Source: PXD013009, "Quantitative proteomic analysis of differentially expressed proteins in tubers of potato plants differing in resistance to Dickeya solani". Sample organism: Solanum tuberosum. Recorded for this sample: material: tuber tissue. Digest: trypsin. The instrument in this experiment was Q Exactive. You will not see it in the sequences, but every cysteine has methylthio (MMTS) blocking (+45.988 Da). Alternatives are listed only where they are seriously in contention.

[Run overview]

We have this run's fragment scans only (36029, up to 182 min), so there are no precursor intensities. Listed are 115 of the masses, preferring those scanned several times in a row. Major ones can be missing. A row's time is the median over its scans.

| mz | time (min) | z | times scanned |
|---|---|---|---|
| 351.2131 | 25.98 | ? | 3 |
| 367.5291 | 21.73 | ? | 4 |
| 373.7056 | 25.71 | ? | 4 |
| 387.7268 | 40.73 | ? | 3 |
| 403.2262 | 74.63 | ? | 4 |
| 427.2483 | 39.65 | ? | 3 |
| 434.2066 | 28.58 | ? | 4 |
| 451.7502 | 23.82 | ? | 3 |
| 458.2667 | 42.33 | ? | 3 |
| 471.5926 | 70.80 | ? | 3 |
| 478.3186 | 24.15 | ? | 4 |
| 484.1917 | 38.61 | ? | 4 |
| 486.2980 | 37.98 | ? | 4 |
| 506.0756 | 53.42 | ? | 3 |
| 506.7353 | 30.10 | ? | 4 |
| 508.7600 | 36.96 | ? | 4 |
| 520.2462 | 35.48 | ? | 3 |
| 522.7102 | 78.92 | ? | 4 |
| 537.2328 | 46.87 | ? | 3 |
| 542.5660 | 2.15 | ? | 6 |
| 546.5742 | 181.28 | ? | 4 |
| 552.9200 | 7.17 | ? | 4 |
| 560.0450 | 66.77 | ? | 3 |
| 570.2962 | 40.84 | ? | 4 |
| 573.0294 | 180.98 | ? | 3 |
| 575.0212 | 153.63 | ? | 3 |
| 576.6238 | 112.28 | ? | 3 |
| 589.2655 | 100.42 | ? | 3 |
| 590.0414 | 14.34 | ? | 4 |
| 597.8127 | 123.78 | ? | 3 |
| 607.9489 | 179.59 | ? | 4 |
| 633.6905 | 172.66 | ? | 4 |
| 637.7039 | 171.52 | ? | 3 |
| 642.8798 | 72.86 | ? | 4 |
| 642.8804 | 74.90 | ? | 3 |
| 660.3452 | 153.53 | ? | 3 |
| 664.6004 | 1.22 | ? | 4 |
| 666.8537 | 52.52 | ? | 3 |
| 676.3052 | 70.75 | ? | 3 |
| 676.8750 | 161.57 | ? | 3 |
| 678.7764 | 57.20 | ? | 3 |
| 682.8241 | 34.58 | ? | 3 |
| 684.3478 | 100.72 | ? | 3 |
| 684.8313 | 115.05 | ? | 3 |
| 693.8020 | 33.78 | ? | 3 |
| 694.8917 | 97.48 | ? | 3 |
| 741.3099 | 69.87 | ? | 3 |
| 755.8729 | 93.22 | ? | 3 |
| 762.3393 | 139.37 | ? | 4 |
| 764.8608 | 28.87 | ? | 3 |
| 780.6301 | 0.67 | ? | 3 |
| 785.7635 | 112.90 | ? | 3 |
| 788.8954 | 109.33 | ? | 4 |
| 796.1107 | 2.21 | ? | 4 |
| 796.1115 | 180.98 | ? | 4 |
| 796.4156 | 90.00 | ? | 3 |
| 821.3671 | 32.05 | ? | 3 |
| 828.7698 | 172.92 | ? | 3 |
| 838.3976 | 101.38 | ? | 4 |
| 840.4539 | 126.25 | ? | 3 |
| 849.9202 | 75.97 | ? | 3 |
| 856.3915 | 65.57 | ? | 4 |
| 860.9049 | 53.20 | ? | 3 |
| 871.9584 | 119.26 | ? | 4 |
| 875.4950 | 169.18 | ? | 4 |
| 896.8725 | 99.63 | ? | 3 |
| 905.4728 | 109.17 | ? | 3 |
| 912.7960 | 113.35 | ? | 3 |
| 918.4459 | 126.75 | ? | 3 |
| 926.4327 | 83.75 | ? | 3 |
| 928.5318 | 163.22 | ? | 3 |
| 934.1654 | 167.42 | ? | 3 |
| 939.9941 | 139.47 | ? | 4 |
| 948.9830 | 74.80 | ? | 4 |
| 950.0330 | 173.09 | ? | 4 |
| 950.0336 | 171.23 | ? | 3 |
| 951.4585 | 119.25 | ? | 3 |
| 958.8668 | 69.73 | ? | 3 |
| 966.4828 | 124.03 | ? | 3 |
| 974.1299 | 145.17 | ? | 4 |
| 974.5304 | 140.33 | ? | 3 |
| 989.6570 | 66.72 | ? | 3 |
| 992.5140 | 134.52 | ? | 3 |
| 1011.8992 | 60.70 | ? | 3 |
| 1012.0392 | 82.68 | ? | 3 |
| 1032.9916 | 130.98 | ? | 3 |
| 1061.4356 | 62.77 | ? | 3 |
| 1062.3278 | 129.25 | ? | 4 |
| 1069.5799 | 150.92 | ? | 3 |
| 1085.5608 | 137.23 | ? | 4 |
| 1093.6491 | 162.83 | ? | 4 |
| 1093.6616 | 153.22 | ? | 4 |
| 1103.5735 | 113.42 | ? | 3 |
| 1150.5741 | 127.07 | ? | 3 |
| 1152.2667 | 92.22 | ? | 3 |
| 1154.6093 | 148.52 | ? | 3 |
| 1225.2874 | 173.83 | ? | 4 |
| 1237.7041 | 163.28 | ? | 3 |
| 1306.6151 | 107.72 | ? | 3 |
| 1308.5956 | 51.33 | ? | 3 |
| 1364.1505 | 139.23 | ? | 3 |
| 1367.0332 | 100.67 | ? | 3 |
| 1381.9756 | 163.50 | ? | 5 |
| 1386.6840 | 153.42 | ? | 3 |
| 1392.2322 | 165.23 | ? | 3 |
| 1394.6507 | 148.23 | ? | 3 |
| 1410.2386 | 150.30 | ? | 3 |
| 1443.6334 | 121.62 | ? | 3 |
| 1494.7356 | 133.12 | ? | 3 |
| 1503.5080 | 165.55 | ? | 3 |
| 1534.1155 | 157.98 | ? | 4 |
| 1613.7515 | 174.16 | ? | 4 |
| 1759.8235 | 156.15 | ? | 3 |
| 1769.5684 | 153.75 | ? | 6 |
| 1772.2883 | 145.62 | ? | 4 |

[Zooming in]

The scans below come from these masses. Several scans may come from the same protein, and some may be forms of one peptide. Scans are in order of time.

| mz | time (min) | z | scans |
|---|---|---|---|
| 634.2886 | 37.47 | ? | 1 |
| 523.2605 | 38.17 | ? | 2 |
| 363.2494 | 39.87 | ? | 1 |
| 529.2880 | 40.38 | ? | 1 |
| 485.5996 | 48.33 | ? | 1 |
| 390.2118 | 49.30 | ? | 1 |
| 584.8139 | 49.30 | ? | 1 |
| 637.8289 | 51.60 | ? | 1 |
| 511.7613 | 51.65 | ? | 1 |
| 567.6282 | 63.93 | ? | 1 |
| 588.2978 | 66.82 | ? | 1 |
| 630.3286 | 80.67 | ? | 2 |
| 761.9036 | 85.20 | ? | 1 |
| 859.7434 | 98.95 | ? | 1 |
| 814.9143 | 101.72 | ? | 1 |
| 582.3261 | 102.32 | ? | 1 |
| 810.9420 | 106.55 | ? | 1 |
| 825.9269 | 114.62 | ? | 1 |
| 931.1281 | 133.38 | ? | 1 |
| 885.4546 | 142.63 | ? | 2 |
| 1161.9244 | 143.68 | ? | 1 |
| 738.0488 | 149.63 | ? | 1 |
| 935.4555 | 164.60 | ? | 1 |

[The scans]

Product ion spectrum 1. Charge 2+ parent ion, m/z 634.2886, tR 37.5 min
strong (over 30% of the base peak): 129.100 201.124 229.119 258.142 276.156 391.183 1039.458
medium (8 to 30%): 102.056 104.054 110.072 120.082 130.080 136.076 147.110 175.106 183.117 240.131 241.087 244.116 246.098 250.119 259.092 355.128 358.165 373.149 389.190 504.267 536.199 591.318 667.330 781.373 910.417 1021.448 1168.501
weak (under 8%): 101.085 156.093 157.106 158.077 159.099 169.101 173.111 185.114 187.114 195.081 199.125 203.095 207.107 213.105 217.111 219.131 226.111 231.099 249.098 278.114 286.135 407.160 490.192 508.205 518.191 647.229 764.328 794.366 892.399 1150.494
Explained peaks: 276.156: y2; 391.183: y3; 504.267: y4; 667.330: y5; 781.373: y6; 910.417: y7; 1039.458: y8; 1168.501: y9; 229.119: b2; 358.165: b3; 258.142: y2-H2O; 892.399: y7-H2O; 1021.448: y8-H2O; 1150.494: y9-H2O; 201.124: a2; 231.099: internal EE-CO; 250.119: internal NY-CO; 259.092: internal EE; 278.114: internal NY; 407.160: internal ENY; 536.199: internal EENY; 102.056: imm(E); 136.076: imm(Y)
Best hit: VEEENYIDEK
Estimated confidence: secure, 99%
Protein: SET protein, phospatase 2A inhibitor (KY290_028883, A0ABQ7UJ57)

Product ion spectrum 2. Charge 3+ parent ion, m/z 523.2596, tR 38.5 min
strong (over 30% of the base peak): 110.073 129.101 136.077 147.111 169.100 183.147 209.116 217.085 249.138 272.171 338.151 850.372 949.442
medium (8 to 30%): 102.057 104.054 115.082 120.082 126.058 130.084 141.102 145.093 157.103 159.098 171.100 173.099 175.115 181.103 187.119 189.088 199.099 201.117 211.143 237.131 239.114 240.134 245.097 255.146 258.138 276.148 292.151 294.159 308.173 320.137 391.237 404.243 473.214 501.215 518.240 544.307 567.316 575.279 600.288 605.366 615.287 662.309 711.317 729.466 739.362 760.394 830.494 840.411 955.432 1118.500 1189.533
Explained peaks: 147.111: y1; 404.243: y3; 567.316: y4; 739.362: y6; 840.411: y7; 955.432: y8; 1118.500: y9; 1189.533: y10; 211.143: b2; 129.101: y1-H2O; 130.084: y1-NH3; 183.147: a2; 240.134: internal PAA; 136.077: imm(Y)
Best hit: LPPAAYDTGDYKEK
Estimated confidence: secure, 99%
Protein: Hsp70-interacting protein 1 (LOC102586309, M1A0W0)

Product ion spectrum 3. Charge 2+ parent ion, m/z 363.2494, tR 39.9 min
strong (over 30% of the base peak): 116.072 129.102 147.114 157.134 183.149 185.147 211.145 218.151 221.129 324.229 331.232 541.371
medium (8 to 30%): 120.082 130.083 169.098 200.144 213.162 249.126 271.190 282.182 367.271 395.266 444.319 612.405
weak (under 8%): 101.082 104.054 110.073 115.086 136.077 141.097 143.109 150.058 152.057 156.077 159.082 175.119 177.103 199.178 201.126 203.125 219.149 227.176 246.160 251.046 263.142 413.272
Explained peaks: 147.114: y1; 218.151: y2; 331.232: y3; 444.319: y4; 541.371: y5; 271.190: y5^2+; 612.405: y6; 282.182: b3; 395.266: b4; 129.102: y1-H2O; 201.126: y2-NH3; 157.134: a2; 367.271: a4; 324.229: internal PII
Best hit: IAPIIAK
Estimated confidence: secure, 99%
Protein: Hsp70-interacting protein 1 (LOC102586309, M1A0W0)

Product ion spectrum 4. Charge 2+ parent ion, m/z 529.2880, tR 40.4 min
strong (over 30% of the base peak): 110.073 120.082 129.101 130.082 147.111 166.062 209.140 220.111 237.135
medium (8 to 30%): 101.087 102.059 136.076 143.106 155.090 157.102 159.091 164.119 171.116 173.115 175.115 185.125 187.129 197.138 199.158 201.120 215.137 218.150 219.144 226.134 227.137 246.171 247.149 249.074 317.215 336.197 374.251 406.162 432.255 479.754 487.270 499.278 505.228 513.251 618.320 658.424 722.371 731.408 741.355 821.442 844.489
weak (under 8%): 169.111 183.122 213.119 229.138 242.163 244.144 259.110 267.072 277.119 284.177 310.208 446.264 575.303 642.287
Explained peaks: 147.111: y1; 218.150: y2; 317.215: y3; 446.264: y4; 575.303: y5; 722.371: y6; 821.442: y7; 479.754: y8^2+; 237.135: b2; 336.197: b3; 741.355: b6; 129.101: y1-H2O; 201.120: y2-NH3; 209.140: a2; 406.162: internal FEE; 505.228: internal VFEE; 110.073: imm(H); 120.082: imm(F)
Best hit: VHVFEEVAK
Estimated confidence: secure, 99%
Protein: Cytochrome b5 heme-binding domain-containing protein (KY290_028052, A0ABQ7UGR4)

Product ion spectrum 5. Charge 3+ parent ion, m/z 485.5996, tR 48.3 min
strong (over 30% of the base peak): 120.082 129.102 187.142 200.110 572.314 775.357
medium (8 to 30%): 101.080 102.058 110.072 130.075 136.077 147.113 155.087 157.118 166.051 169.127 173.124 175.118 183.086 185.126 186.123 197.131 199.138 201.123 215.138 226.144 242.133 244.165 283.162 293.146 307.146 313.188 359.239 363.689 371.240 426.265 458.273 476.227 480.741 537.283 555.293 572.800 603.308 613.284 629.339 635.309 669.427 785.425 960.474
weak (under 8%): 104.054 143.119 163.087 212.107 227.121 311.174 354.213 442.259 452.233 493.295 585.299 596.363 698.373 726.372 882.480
Explained peaks: 175.118: y1; 371.240: y3; 186.123: y3^2+; 458.273: y4; 572.314: y5; 785.425: y8; 882.480: y9; 442.259: b4; 354.213: y3-NH3; 311.174: b3-H2O; 555.293: b5-H2O; 104.054: imm(M)
Best hit: AKELMPGGVNSPVR
Estimated confidence: secure, 99%
Protein: glutamate-1-semialdehyde 2,1-aminomutase (KY290_020544, A0ABQ7UZ32)

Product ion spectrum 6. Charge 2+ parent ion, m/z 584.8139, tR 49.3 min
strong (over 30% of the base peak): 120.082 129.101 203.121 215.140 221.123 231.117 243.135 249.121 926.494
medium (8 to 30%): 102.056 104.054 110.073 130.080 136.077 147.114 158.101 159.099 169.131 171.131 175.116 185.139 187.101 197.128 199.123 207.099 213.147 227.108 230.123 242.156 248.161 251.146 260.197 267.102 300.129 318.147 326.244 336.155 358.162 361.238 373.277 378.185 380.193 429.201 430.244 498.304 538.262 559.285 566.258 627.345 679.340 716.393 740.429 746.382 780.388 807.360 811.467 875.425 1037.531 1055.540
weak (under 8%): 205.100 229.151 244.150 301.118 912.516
Explained peaks: 147.114: y1; 248.161: y2; 498.304: y4; 627.345: y5; 740.429: y6; 811.467: y7; 926.494: y8; 1055.540: y9; 243.135: b2; 358.162: b3; 429.201: b4; 129.101: y1-H2O; 1037.531: y9-H2O; 215.140: a2; 380.193: internal IEH; 102.056: imm(E); 110.073: imm(H)
Best hit: LEDAIEHLTK
Estimated confidence: secure, 99%
Protein: Hsp70-interacting protein 1 (LOC102586309, M1A0W0)

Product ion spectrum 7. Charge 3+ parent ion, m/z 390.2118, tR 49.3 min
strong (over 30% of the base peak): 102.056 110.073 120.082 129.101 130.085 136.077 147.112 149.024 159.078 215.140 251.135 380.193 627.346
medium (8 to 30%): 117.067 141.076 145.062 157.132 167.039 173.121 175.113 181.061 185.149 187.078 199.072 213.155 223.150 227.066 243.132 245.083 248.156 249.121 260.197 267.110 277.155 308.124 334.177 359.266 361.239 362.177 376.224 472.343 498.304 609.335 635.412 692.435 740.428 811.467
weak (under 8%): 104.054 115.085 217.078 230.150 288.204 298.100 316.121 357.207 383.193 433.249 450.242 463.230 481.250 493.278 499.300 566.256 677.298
Same neutral mass as scan 6, at another charge and at about the same time. The peaks in common include scan 6's b2, y1, y2, y4, y5, y6 and y7.
Explained peaks: 147.112: y1; 248.156: y2; 361.239: y3; 498.304: y4; 627.346: y5; 740.428: y6; 811.467: y7; 243.132: b2; 129.101: y1-H2O; 130.085: y1-NH3; 230.150: y2-H2O; 609.335: y5-H2O; 215.140: a2; 380.193: internal IEH; 493.278: internal IEHL; 102.056: imm(E); 110.073: imm(H)
Best hit: LEDAIEHLTK
Estimated confidence: secure, 99%
Protein: Hsp70-interacting protein 1 (LOC102586309, M1A0W0)
Further peaks fit a co-eluting peptide: SGYIVIK/2 at m/z 390.24, with 145.062: b2; 260.197: y2; 308.124: b3; 359.266: y3; 635.412: y5; 692.435: y6

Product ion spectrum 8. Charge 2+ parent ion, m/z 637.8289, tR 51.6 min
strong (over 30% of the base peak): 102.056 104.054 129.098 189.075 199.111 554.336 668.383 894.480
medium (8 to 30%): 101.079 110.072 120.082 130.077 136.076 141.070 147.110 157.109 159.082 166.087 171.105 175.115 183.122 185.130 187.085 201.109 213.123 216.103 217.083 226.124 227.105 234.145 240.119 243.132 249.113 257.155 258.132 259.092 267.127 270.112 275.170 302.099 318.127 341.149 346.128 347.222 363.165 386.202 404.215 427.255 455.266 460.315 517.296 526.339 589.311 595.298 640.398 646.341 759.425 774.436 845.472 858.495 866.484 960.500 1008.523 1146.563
Explained peaks: 147.110: y1; 275.170: y2; 404.215: y3; 517.296: y4; 646.341: y5; 759.425: y6; 858.495: y7; 386.202: y3-H2O; 270.112: b3-H2O; 102.056: imm(E)
Best hit: ASEEVLEIEQK
Estimated confidence: probable, 90%
Protein: SET protein, phospatase 2A inhibitor (KY290_028883, A0ABQ7UJ57)

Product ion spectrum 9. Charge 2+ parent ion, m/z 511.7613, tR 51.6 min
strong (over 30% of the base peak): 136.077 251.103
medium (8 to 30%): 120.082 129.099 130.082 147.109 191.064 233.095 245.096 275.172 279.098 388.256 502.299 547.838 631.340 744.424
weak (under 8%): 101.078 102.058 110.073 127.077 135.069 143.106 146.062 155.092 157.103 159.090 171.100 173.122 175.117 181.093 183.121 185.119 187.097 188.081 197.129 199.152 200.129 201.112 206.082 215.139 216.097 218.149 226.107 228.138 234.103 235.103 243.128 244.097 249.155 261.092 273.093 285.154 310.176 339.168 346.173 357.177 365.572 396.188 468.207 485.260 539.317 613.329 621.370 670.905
Explained peaks: 218.149: y2; 275.172: y3; 388.256: y4; 502.299: y5; 631.340: y6; 744.424: y7; 279.098: b2; 613.329: y6-H2O; 251.103: a2; 285.154: internal NLG; 339.168: internal IEN-H2O; 357.177: internal IEN; 136.077: imm(Y)
Best hit: DYIENLGAK
Estimated confidence: secure, 99%
Protein: Hsp70-interacting protein 1 (LOC102586309, M1A0W0)

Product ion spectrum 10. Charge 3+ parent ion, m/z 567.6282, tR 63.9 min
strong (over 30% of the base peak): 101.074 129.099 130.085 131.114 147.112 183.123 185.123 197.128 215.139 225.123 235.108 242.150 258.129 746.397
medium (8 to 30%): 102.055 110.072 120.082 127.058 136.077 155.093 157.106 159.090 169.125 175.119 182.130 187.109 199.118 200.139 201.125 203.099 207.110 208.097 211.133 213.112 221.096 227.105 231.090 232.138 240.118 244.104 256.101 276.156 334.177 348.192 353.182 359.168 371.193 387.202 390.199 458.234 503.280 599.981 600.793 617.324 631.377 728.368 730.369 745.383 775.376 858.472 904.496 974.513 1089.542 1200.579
Explained peaks: 147.112: y1; 276.156: y2; 390.199: y3; 503.280: y4; 631.377: y5; 746.397: y6; 974.513: y8; 1089.542: y9; 730.369: y12^2+; 242.150: b2; 371.193: b3; 130.085: y1-NH3; 1200.579: y10-NH3; 600.793: y10-NH3^2+; 225.123: b2-NH3; 353.182: b3-H2O; 102.055: imm(E)
Best hit: LQEIQDDLDKINEK
Estimated confidence: secure, 99%
Protein: SET protein, phospatase 2A inhibitor (KY290_028883, A0ABQ7UJ57)

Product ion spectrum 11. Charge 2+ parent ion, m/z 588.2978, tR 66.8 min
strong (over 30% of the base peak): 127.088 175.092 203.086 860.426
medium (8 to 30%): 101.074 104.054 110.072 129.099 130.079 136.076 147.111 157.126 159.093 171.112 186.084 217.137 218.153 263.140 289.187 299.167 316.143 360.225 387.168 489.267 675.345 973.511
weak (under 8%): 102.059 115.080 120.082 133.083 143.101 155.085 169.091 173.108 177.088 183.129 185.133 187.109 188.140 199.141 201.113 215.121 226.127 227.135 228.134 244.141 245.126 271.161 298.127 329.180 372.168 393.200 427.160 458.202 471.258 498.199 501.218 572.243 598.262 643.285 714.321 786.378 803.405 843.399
Explained peaks: 147.111: y1; 218.153: y2; 289.187: y3; 360.225: y4; 489.267: y5; 675.345: y6; 803.405: y7; 860.426: y8; 973.511: y9; 203.086: b2; 471.258: y5-H2O; 786.378: y7-NH3; 393.200: y7-H2O^2+; 843.399: y8-NH3; 175.092: a2; 171.112: internal LG; 372.168: internal GQW; 387.168: internal WEA; 458.202: internal WEAA; 104.054: imm(M); 159.093: imm(W)
Best hit: AMLGQWEAAAK
Estimated confidence: secure, 99%
Protein: Hsp70-interacting protein 1 (LOC102586309, M1A0W0)

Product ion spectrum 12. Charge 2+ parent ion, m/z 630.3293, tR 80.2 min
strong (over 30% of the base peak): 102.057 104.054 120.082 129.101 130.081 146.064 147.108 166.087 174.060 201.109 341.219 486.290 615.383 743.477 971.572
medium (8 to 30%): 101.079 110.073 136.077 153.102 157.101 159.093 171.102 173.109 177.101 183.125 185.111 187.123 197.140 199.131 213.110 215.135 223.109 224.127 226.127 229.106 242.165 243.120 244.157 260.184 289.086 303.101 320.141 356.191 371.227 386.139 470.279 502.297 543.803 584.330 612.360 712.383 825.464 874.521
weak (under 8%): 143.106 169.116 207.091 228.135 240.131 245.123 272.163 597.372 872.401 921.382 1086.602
Explained peaks: 502.297: y4; 615.383: y5; 743.477: y6; 874.521: y7; 971.572: y8; 486.290: y8^2+; 1086.602: y9; 543.803: y9^2+; 174.060: b1; 289.086: b2; 386.139: b3; 872.401: b7; 129.101: y1-H2O; 371.227: y3-NH3; 146.064: a1; 356.191: internal LNQ; 470.279: internal PMKL; 712.383: internal PMKLNQ; 104.054: imm(M)
Best hit: [+42.0106]-MDPMKLNQLK
Estimated confidence: secure, 99%
Protein: Hsp70-interacting protein 1 (LOC102586309, M1A0W0)

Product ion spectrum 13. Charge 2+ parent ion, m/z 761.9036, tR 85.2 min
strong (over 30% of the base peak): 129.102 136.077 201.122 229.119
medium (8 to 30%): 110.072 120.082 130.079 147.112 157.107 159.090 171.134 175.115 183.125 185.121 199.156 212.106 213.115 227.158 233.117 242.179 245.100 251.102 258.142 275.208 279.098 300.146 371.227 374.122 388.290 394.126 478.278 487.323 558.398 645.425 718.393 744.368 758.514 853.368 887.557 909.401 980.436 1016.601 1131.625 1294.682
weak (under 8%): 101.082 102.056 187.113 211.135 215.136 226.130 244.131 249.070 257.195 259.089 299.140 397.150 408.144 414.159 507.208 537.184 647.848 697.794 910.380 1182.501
Explained peaks: 147.112: y1; 275.208: y2; 388.290: y3; 558.398: y5; 645.425: y6; 758.514: y7; 887.557: y8; 1016.601: y9; 1131.625: y10; 1294.682: y11; 647.848: y11^2+; 229.119: b2; 507.208: b4; 129.102: y1-H2O; 257.195: y2-H2O; 201.122: a2; 371.227: internal ISAV; 394.126: internal DYD; 537.184: internal YDEE; 102.056: imm(E); 136.077: imm(Y)
Best hit: LDYDEEISAVLKK
Estimated confidence: secure, 99%
Protein: Hsp70-interacting protein 1 (LOC102586309, M1A0W0)

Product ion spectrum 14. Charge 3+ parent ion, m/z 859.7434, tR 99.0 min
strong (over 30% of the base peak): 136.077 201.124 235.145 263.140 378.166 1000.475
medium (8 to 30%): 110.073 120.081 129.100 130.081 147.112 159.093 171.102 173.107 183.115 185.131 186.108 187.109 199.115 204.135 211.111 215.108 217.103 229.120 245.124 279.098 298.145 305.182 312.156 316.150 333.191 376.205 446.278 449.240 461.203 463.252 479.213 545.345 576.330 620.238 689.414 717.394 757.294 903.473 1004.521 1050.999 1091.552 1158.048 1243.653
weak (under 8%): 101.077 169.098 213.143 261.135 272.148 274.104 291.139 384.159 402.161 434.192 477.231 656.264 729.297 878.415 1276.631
Explained peaks: 147.112: y1; 204.135: y2; 305.182: y3; 463.252: y5; 576.330: y6; 689.414: y7; 1243.653: y13; 878.415: y17^2+; 1000.475: y19^2+; 1050.999: y20^2+; 1158.048: y22^2+; 263.140: b2; 378.166: b3; 477.231: b4; 187.109: y2-NH3; 235.145: a2; 449.240: a4; 201.124: internal VT; 229.120: internal EV; 279.098: internal YD; 316.150: internal DVT; 479.213: internal YDVT; 620.238: internal PFMED; 757.294: internal PFMEDH; 110.073: imm(H); 120.081: imm(F); 136.077: imm(Y)
Best hit: VYDVTPFMEDHPGGDEVLLSATGK
Estimated confidence: secure, 99%
Protein: Cytochrome b5 heme-binding domain-containing protein (KY290_028052, A0ABQ7UGR4)

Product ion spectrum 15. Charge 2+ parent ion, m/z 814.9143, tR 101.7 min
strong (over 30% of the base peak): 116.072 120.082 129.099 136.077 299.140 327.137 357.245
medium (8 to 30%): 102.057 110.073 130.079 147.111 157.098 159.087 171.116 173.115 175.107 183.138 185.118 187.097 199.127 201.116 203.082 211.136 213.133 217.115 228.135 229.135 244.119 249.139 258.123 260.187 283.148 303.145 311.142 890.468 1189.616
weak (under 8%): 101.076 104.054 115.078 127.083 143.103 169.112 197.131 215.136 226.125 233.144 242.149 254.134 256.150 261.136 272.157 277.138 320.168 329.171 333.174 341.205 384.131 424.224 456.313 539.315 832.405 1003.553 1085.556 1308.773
Explained peaks: 147.111: y1; 357.245: y3; 456.313: y4; 890.468: y8; 1003.553: y9; 1189.616: y11; 327.137: b2; 299.140: a2; 104.054: imm(M); 136.077: imm(Y)
Best hit: YYIGEIDMSTVPLK
Estimated confidence: secure, 99%
Protein: a variant or close relative of Cytochrome b5 heme-binding domain-containing protein (KY290_028052, A0ABQ7UGR4)

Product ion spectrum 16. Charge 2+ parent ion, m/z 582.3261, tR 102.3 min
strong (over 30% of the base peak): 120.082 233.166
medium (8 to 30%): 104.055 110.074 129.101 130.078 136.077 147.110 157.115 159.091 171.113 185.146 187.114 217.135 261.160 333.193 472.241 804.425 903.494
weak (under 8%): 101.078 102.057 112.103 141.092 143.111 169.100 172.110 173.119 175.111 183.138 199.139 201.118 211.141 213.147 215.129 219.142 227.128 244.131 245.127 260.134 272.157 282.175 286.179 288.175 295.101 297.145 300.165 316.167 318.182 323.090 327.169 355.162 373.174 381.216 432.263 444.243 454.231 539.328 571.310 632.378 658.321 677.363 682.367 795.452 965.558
Explained peaks: 333.193: y2; 432.263: y3; 632.378: y5; 804.425: y7; 903.494: y8; 261.160: b2; 129.101: y1-H2O; 316.167: y2-NH3; 233.166: a2; 373.174: internal GDSL; 120.082: imm(F); 159.091: imm(W)
Best hit: FLVGDSLVWK
Estimated confidence: secure, 99%
Protein: Phytocyanin domain-containing protein (KY290_033123, A0ABQ7TZN7)
Further peaks fit a co-eluting peptide: LRWPELIGVPAQYAK/3 at m/z 581.00, with 381.216: y3; 677.363: y6; 682.367: b5; 795.452: b6; 965.558: b8

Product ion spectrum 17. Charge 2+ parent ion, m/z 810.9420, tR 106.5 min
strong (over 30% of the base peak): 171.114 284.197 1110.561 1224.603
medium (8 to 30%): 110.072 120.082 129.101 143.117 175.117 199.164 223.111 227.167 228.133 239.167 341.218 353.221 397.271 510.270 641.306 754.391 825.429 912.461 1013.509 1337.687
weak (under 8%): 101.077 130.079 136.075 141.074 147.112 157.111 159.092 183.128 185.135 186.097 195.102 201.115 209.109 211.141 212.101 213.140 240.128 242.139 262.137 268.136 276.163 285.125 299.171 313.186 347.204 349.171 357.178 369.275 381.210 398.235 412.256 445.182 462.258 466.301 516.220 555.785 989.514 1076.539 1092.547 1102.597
Explained peaks: 175.117: y1; 276.163: y2; 347.204: y3; 510.270: y4; 641.306: y5; 754.391: y6; 825.429: y7; 912.461: y8; 1013.509: y9; 1110.561: y10; 555.785: y10^2+; 1224.603: y11; 1337.687: y12; 171.114: b2; 284.197: b3; 1092.547: y10-H2O; 143.117: a2; 228.133: internal LN; 341.218: internal LLN; 357.178: internal PTSA; 136.075: imm(Y)
Best hit: AVLLNPTSAIMYATR
Estimated confidence: secure, 99%
Protein: Hsp70-interacting protein 1 (LOC102586309, M1A0W0)

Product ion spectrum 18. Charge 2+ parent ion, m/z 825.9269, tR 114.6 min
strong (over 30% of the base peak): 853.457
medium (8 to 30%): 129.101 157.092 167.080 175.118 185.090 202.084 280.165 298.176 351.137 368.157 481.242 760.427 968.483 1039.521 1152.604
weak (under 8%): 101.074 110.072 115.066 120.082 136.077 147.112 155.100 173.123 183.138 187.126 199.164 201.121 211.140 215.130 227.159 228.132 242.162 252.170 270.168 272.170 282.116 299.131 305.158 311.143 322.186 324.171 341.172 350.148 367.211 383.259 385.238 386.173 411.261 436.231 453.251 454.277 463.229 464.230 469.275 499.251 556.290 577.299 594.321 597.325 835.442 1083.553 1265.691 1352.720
Explained peaks: 175.118: y1; 322.186: y2; 556.290: y4; 853.457: y7; 968.483: y8; 1039.521: y9; 1152.604: y10; 1265.691: y11; 1352.720: y12; 202.084: b2; 299.131: b3; 499.251: b5; 305.158: y2-NH3; 835.442: y7-H2O; 368.157: b4-H2O; 481.242: b5-H2O; 594.321: b6-H2O; 167.080: internal PS-H2O; 185.090: internal PS; 201.121: internal SI; 280.165: internal PSI-H2O; 298.176: internal PSI; 411.261: internal PSIL; 597.325: internal PSILAD; 120.082: imm(F)
Best hit: SNPSILADPSLSFFR
Estimated confidence: secure, 99%
Protein: Hsp70-interacting protein 1 (LOC102586309, M1A0W0)

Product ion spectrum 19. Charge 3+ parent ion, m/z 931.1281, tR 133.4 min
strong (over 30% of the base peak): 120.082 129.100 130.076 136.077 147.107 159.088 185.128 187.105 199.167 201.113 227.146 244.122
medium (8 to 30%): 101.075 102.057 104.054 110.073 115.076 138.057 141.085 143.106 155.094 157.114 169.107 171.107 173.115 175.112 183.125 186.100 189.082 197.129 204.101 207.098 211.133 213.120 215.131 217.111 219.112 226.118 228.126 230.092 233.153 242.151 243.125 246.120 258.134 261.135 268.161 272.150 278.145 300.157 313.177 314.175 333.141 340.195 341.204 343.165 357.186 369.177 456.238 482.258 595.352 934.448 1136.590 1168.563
Explained peaks: 1168.563: y21^2+; 456.238: b4; 104.054: imm(M); 120.082: imm(F)
Best hit: ILNDPELMAAFKDPDVM[+15.9949]AALQDVMK
Estimated confidence: outside chance, 15%
Also possible: ILNDPELMAAFKDPDVMAALQDVM[+15.9949]K, outside chance, 5%; ILNDPELM[+15.9949]AAFKDPDVMAALQDVMK, outside chance, 5%; anything else, favoured, 75%
Protein: Hsp70-interacting protein 1 (LOC102586309, M1A0W0), if the peptide is right

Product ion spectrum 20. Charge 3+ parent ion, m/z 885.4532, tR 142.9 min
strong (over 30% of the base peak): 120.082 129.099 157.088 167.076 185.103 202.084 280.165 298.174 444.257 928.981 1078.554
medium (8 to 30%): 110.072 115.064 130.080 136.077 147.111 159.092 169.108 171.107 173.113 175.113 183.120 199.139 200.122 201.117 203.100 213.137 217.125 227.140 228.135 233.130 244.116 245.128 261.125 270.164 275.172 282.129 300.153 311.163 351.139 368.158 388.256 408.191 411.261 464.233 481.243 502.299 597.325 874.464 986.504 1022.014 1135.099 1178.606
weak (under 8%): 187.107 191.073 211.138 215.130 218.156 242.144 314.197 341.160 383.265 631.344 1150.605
Compared with scan 9, the neutral mass is about 1631.83 Da heavier. Shared peaks include that scan's y3, y4, y5 and y6.
Explained peaks: 147.111: y1; 275.172: y3; 388.256: y4; 502.299: y5; 631.344: y6; 1178.606: y10; 928.981: y16^2+; 986.504: y17^2+; 1022.014: y18^2+; 1078.554: y19^2+; 1135.099: y20^2+; 202.084: b2; 368.158: b4-H2O; 481.243: b5-H2O; 300.153: internal LAD; 411.261: internal PSIL; 597.325: internal PSILAD; 120.082: imm(F); 136.077: imm(Y)
Best hit: SNPSILADPSLSFFRDYIENLGAK
Estimated confidence: secure, 99%
Protein: Hsp70-interacting protein 1 (LOC102586309, M1A0W0)

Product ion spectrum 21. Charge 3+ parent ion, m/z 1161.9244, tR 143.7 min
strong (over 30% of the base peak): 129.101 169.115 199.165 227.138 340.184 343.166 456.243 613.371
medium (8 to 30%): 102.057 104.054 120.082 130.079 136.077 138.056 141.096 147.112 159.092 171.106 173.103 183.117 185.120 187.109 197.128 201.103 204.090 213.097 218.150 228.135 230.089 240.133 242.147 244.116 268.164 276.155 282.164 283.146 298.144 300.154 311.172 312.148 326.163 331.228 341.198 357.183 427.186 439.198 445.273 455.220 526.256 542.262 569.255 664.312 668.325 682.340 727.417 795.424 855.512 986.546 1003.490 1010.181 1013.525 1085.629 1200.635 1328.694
Explained peaks: 147.112: y1; 218.150: y2; 331.228: y3; 445.273: y4; 613.371: y6; 727.417: y7; 855.512: y8; 986.546: y9; 1085.629: y10; 1200.635: y11; 1328.694: y12; 1013.525: y19^2+; 456.243: b4; 682.340: b6; 795.424: b7; 129.101: y1-H2O; 340.184: internal PEL; 542.262: internal PELMA; 104.054: imm(M); 120.082: imm(F)
Best hit: ILNDPELMAAFKDPDVMAALQDVMKNPANLAK
Estimated confidence: probable, 90%
Protein: Hsp70-interacting protein 1 (LOC102586309, M1A0W0)

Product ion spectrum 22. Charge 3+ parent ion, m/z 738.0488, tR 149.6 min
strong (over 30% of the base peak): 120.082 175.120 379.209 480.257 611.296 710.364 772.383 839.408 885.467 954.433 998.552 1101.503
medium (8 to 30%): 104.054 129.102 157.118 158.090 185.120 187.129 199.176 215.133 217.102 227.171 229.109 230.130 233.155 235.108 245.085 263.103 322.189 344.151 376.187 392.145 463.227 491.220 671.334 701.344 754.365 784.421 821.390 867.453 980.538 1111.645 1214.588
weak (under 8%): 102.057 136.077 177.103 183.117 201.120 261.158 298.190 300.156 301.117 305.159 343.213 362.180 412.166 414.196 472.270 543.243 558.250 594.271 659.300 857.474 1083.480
Explained peaks: 175.120: y1; 322.189: y2; 379.209: y3; 480.257: y4; 611.296: y5; 710.364: y6; 839.408: y7; 954.433: y8; 1101.503: y9; 1214.588: y10; 701.344: b6; 772.383: b7; 885.467: b8; 998.552: b9; 1111.645: b10; 158.090: y1-NH3; 305.159: y2-NH3; 362.180: y3-NH3; 463.227: y4-NH3; 594.271: y5-NH3; 821.390: y7-H2O; 867.453: b8-H2O; 980.538: b9-H2O; 857.474: a8; 235.108: internal FD-CO; 261.158: internal IF; 263.103: internal FD; 300.156: internal DAL; 301.117: internal NDA; 376.187: internal IFD; 392.145: internal FDE; 414.196: internal NDAL; 104.054: imm(M); 120.082: imm(F)
Best hit: ITKENDALLIFDEVMTGFR
Estimated confidence: secure, 99%
Protein: glutamate-1-semialdehyde 2,1-aminomutase (KY290_020544, A0ABQ7UZ32)

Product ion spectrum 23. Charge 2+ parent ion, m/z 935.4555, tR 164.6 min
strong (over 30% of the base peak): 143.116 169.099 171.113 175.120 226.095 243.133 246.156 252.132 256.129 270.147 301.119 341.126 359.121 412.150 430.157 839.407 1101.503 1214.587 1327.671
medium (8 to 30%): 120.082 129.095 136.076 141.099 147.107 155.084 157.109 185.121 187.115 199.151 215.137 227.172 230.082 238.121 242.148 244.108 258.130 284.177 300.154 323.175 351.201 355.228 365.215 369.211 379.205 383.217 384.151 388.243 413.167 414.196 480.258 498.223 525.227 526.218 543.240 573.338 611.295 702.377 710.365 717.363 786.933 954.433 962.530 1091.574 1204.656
Relative to scan 22, this peptide measures about 342.23 Da lighter. Recurring here: scan 22's y3, y4, y5, y6, y7, y8, y9 and y10. Moved by the same mass: scan 22's b6 to 359.121 (b3 here), b7 to 430.157 (b4 here), b8 to 543.240 (b5 here).
Explained peaks: 175.120: y1; 379.205: y3; 480.258: y4; 611.295: y5; 710.365: y6; 839.407: y7; 954.433: y8; 1101.503: y9; 1214.587: y10; 1327.671: y11; 359.121: b3; 430.157: b4; 543.240: b5; 157.109: y1-H2O; 412.150: b4-H2O; 525.227: b5-H2O; 526.218: b5-NH3; 300.154: internal DAL; 414.196: internal NDAL; 120.082: imm(F)
Best hit: ENDALLIFDEVMTGFR
Estimated confidence: secure, 99%
Protein: glutamate-1-semialdehyde 2,1-aminomutase (KY290_020544, A0ABQ7UZ32)

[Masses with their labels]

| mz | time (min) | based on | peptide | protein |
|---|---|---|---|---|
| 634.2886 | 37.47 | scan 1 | VEEENYIDEK | SET protein, phospatase 2A inhibitor (A0ABQ7UJ57) |
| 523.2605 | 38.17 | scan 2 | LPPAAYDTGDYKEK | Hsp70-interacting protein 1 (M1A0W0) |
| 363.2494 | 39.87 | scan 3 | IAPIIAK | Hsp70-interacting protein 1 (M1A0W0) |
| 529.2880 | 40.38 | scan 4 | VHVFEEVAK | Cytochrome b5 heme-binding domain-containing protein (A0ABQ7UGR4) |
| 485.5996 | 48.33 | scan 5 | AKELMPGGVNSPVR | glutamate-1-semialdehyde 2,1-aminomutase (A0ABQ7UZ32) |
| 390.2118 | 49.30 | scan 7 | LEDAIEHLTK | Hsp70-interacting protein 1 (M1A0W0) |
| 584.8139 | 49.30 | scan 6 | LEDAIEHLTK | Hsp70-interacting protein 1 (M1A0W0) |
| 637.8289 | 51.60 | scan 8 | ASEEVLEIEQK | SET protein, phospatase 2A inhibitor (A0ABQ7UJ57) |
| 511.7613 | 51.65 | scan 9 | DYIENLGAK | Hsp70-interacting protein 1 (M1A0W0) |
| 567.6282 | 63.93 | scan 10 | LQEIQDDLDKINEK | SET protein, phospatase 2A inhibitor (A0ABQ7UJ57) |
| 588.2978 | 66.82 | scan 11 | AMLGQWEAAAK | Hsp70-interacting protein 1 (M1A0W0) |
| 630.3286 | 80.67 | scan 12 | [+42.0106]-MDPMKLNQLK | Hsp70-interacting protein 1 (M1A0W0) |
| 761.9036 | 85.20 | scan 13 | LDYDEEISAVLKK | Hsp70-interacting protein 1 (M1A0W0) |
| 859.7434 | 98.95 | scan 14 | VYDVTPFMEDHPGGDEVLLSATGK | Cytochrome b5 heme-binding domain-containing protein (A0ABQ7UGR4) |
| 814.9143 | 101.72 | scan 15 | YYIGEIDMSTVPLK | a variant or close relative of Cytochrome b5 heme-binding domain-containing protein (A0ABQ7UGR4) |
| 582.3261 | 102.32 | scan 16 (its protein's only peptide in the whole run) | FLVGDSLVWK | Phytocyanin domain-containing protein (A0ABQ7TZN7) (rests on one peptide) |
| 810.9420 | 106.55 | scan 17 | AVLLNPTSAIMYATR | Hsp70-interacting protein 1 (M1A0W0) |
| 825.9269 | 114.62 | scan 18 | SNPSILADPSLSFFR | Hsp70-interacting protein 1 (M1A0W0) |
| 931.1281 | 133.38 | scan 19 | ILNDPELMAAFKDPDVM[+15.9949]AALQDVMK (only a guess) | Hsp70-interacting protein 1 (M1A0W0), if the peptide is right |
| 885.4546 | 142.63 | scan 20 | SNPSILADPSLSFFRDYIENLGAK | Hsp70-interacting protein 1 (M1A0W0) |
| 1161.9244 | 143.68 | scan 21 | ILNDPELMAAFKDPDVMAALQDVMKNPANLAK | Hsp70-interacting protein 1 (M1A0W0) |
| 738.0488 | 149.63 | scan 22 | ITKENDALLIFDEVMTGFR | glutamate-1-semialdehyde 2,1-aminomutase (A0ABQ7UZ32) |
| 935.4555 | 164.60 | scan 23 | ENDALLIFDEVMTGFR | glutamate-1-semialdehyde 2,1-aminomutase (A0ABQ7UZ32) |

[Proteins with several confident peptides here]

- Scans 1, 8 and 10: 3 peptides of SET protein, phospatase 2A inhibitor (KY290_028883, A0ABQ7UJ57). These scans cover residues 11-20 and 28-52 of its 262 residues.
- Scans 2, 3, 6, 7, 9, 11, 12, 13, 17, 18, 20 and 21: 11 peptides of Hsp70-interacting protein 1 (LOC102586309, M1A0W0). These scans cover residues 1-10, 18-55, 141-165, 204-214, 222-234, 370-401 and 408-414 of its 423 residues. Scan 19 may belong here too.
- Scans 4, 14 and 15: 3 peptides of Cytochrome b5 heme-binding domain-containing protein (KY290_028052, A0ABQ7UGR4) or of its close relatives.
- Scans 5, 22 and 23: 3 peptides of glutamate-1-semialdehyde 2,1-aminomutase (KY290_020544, A0ABQ7UZ32). These scans cover residues 67-80 and 282-300 of its 481 residues.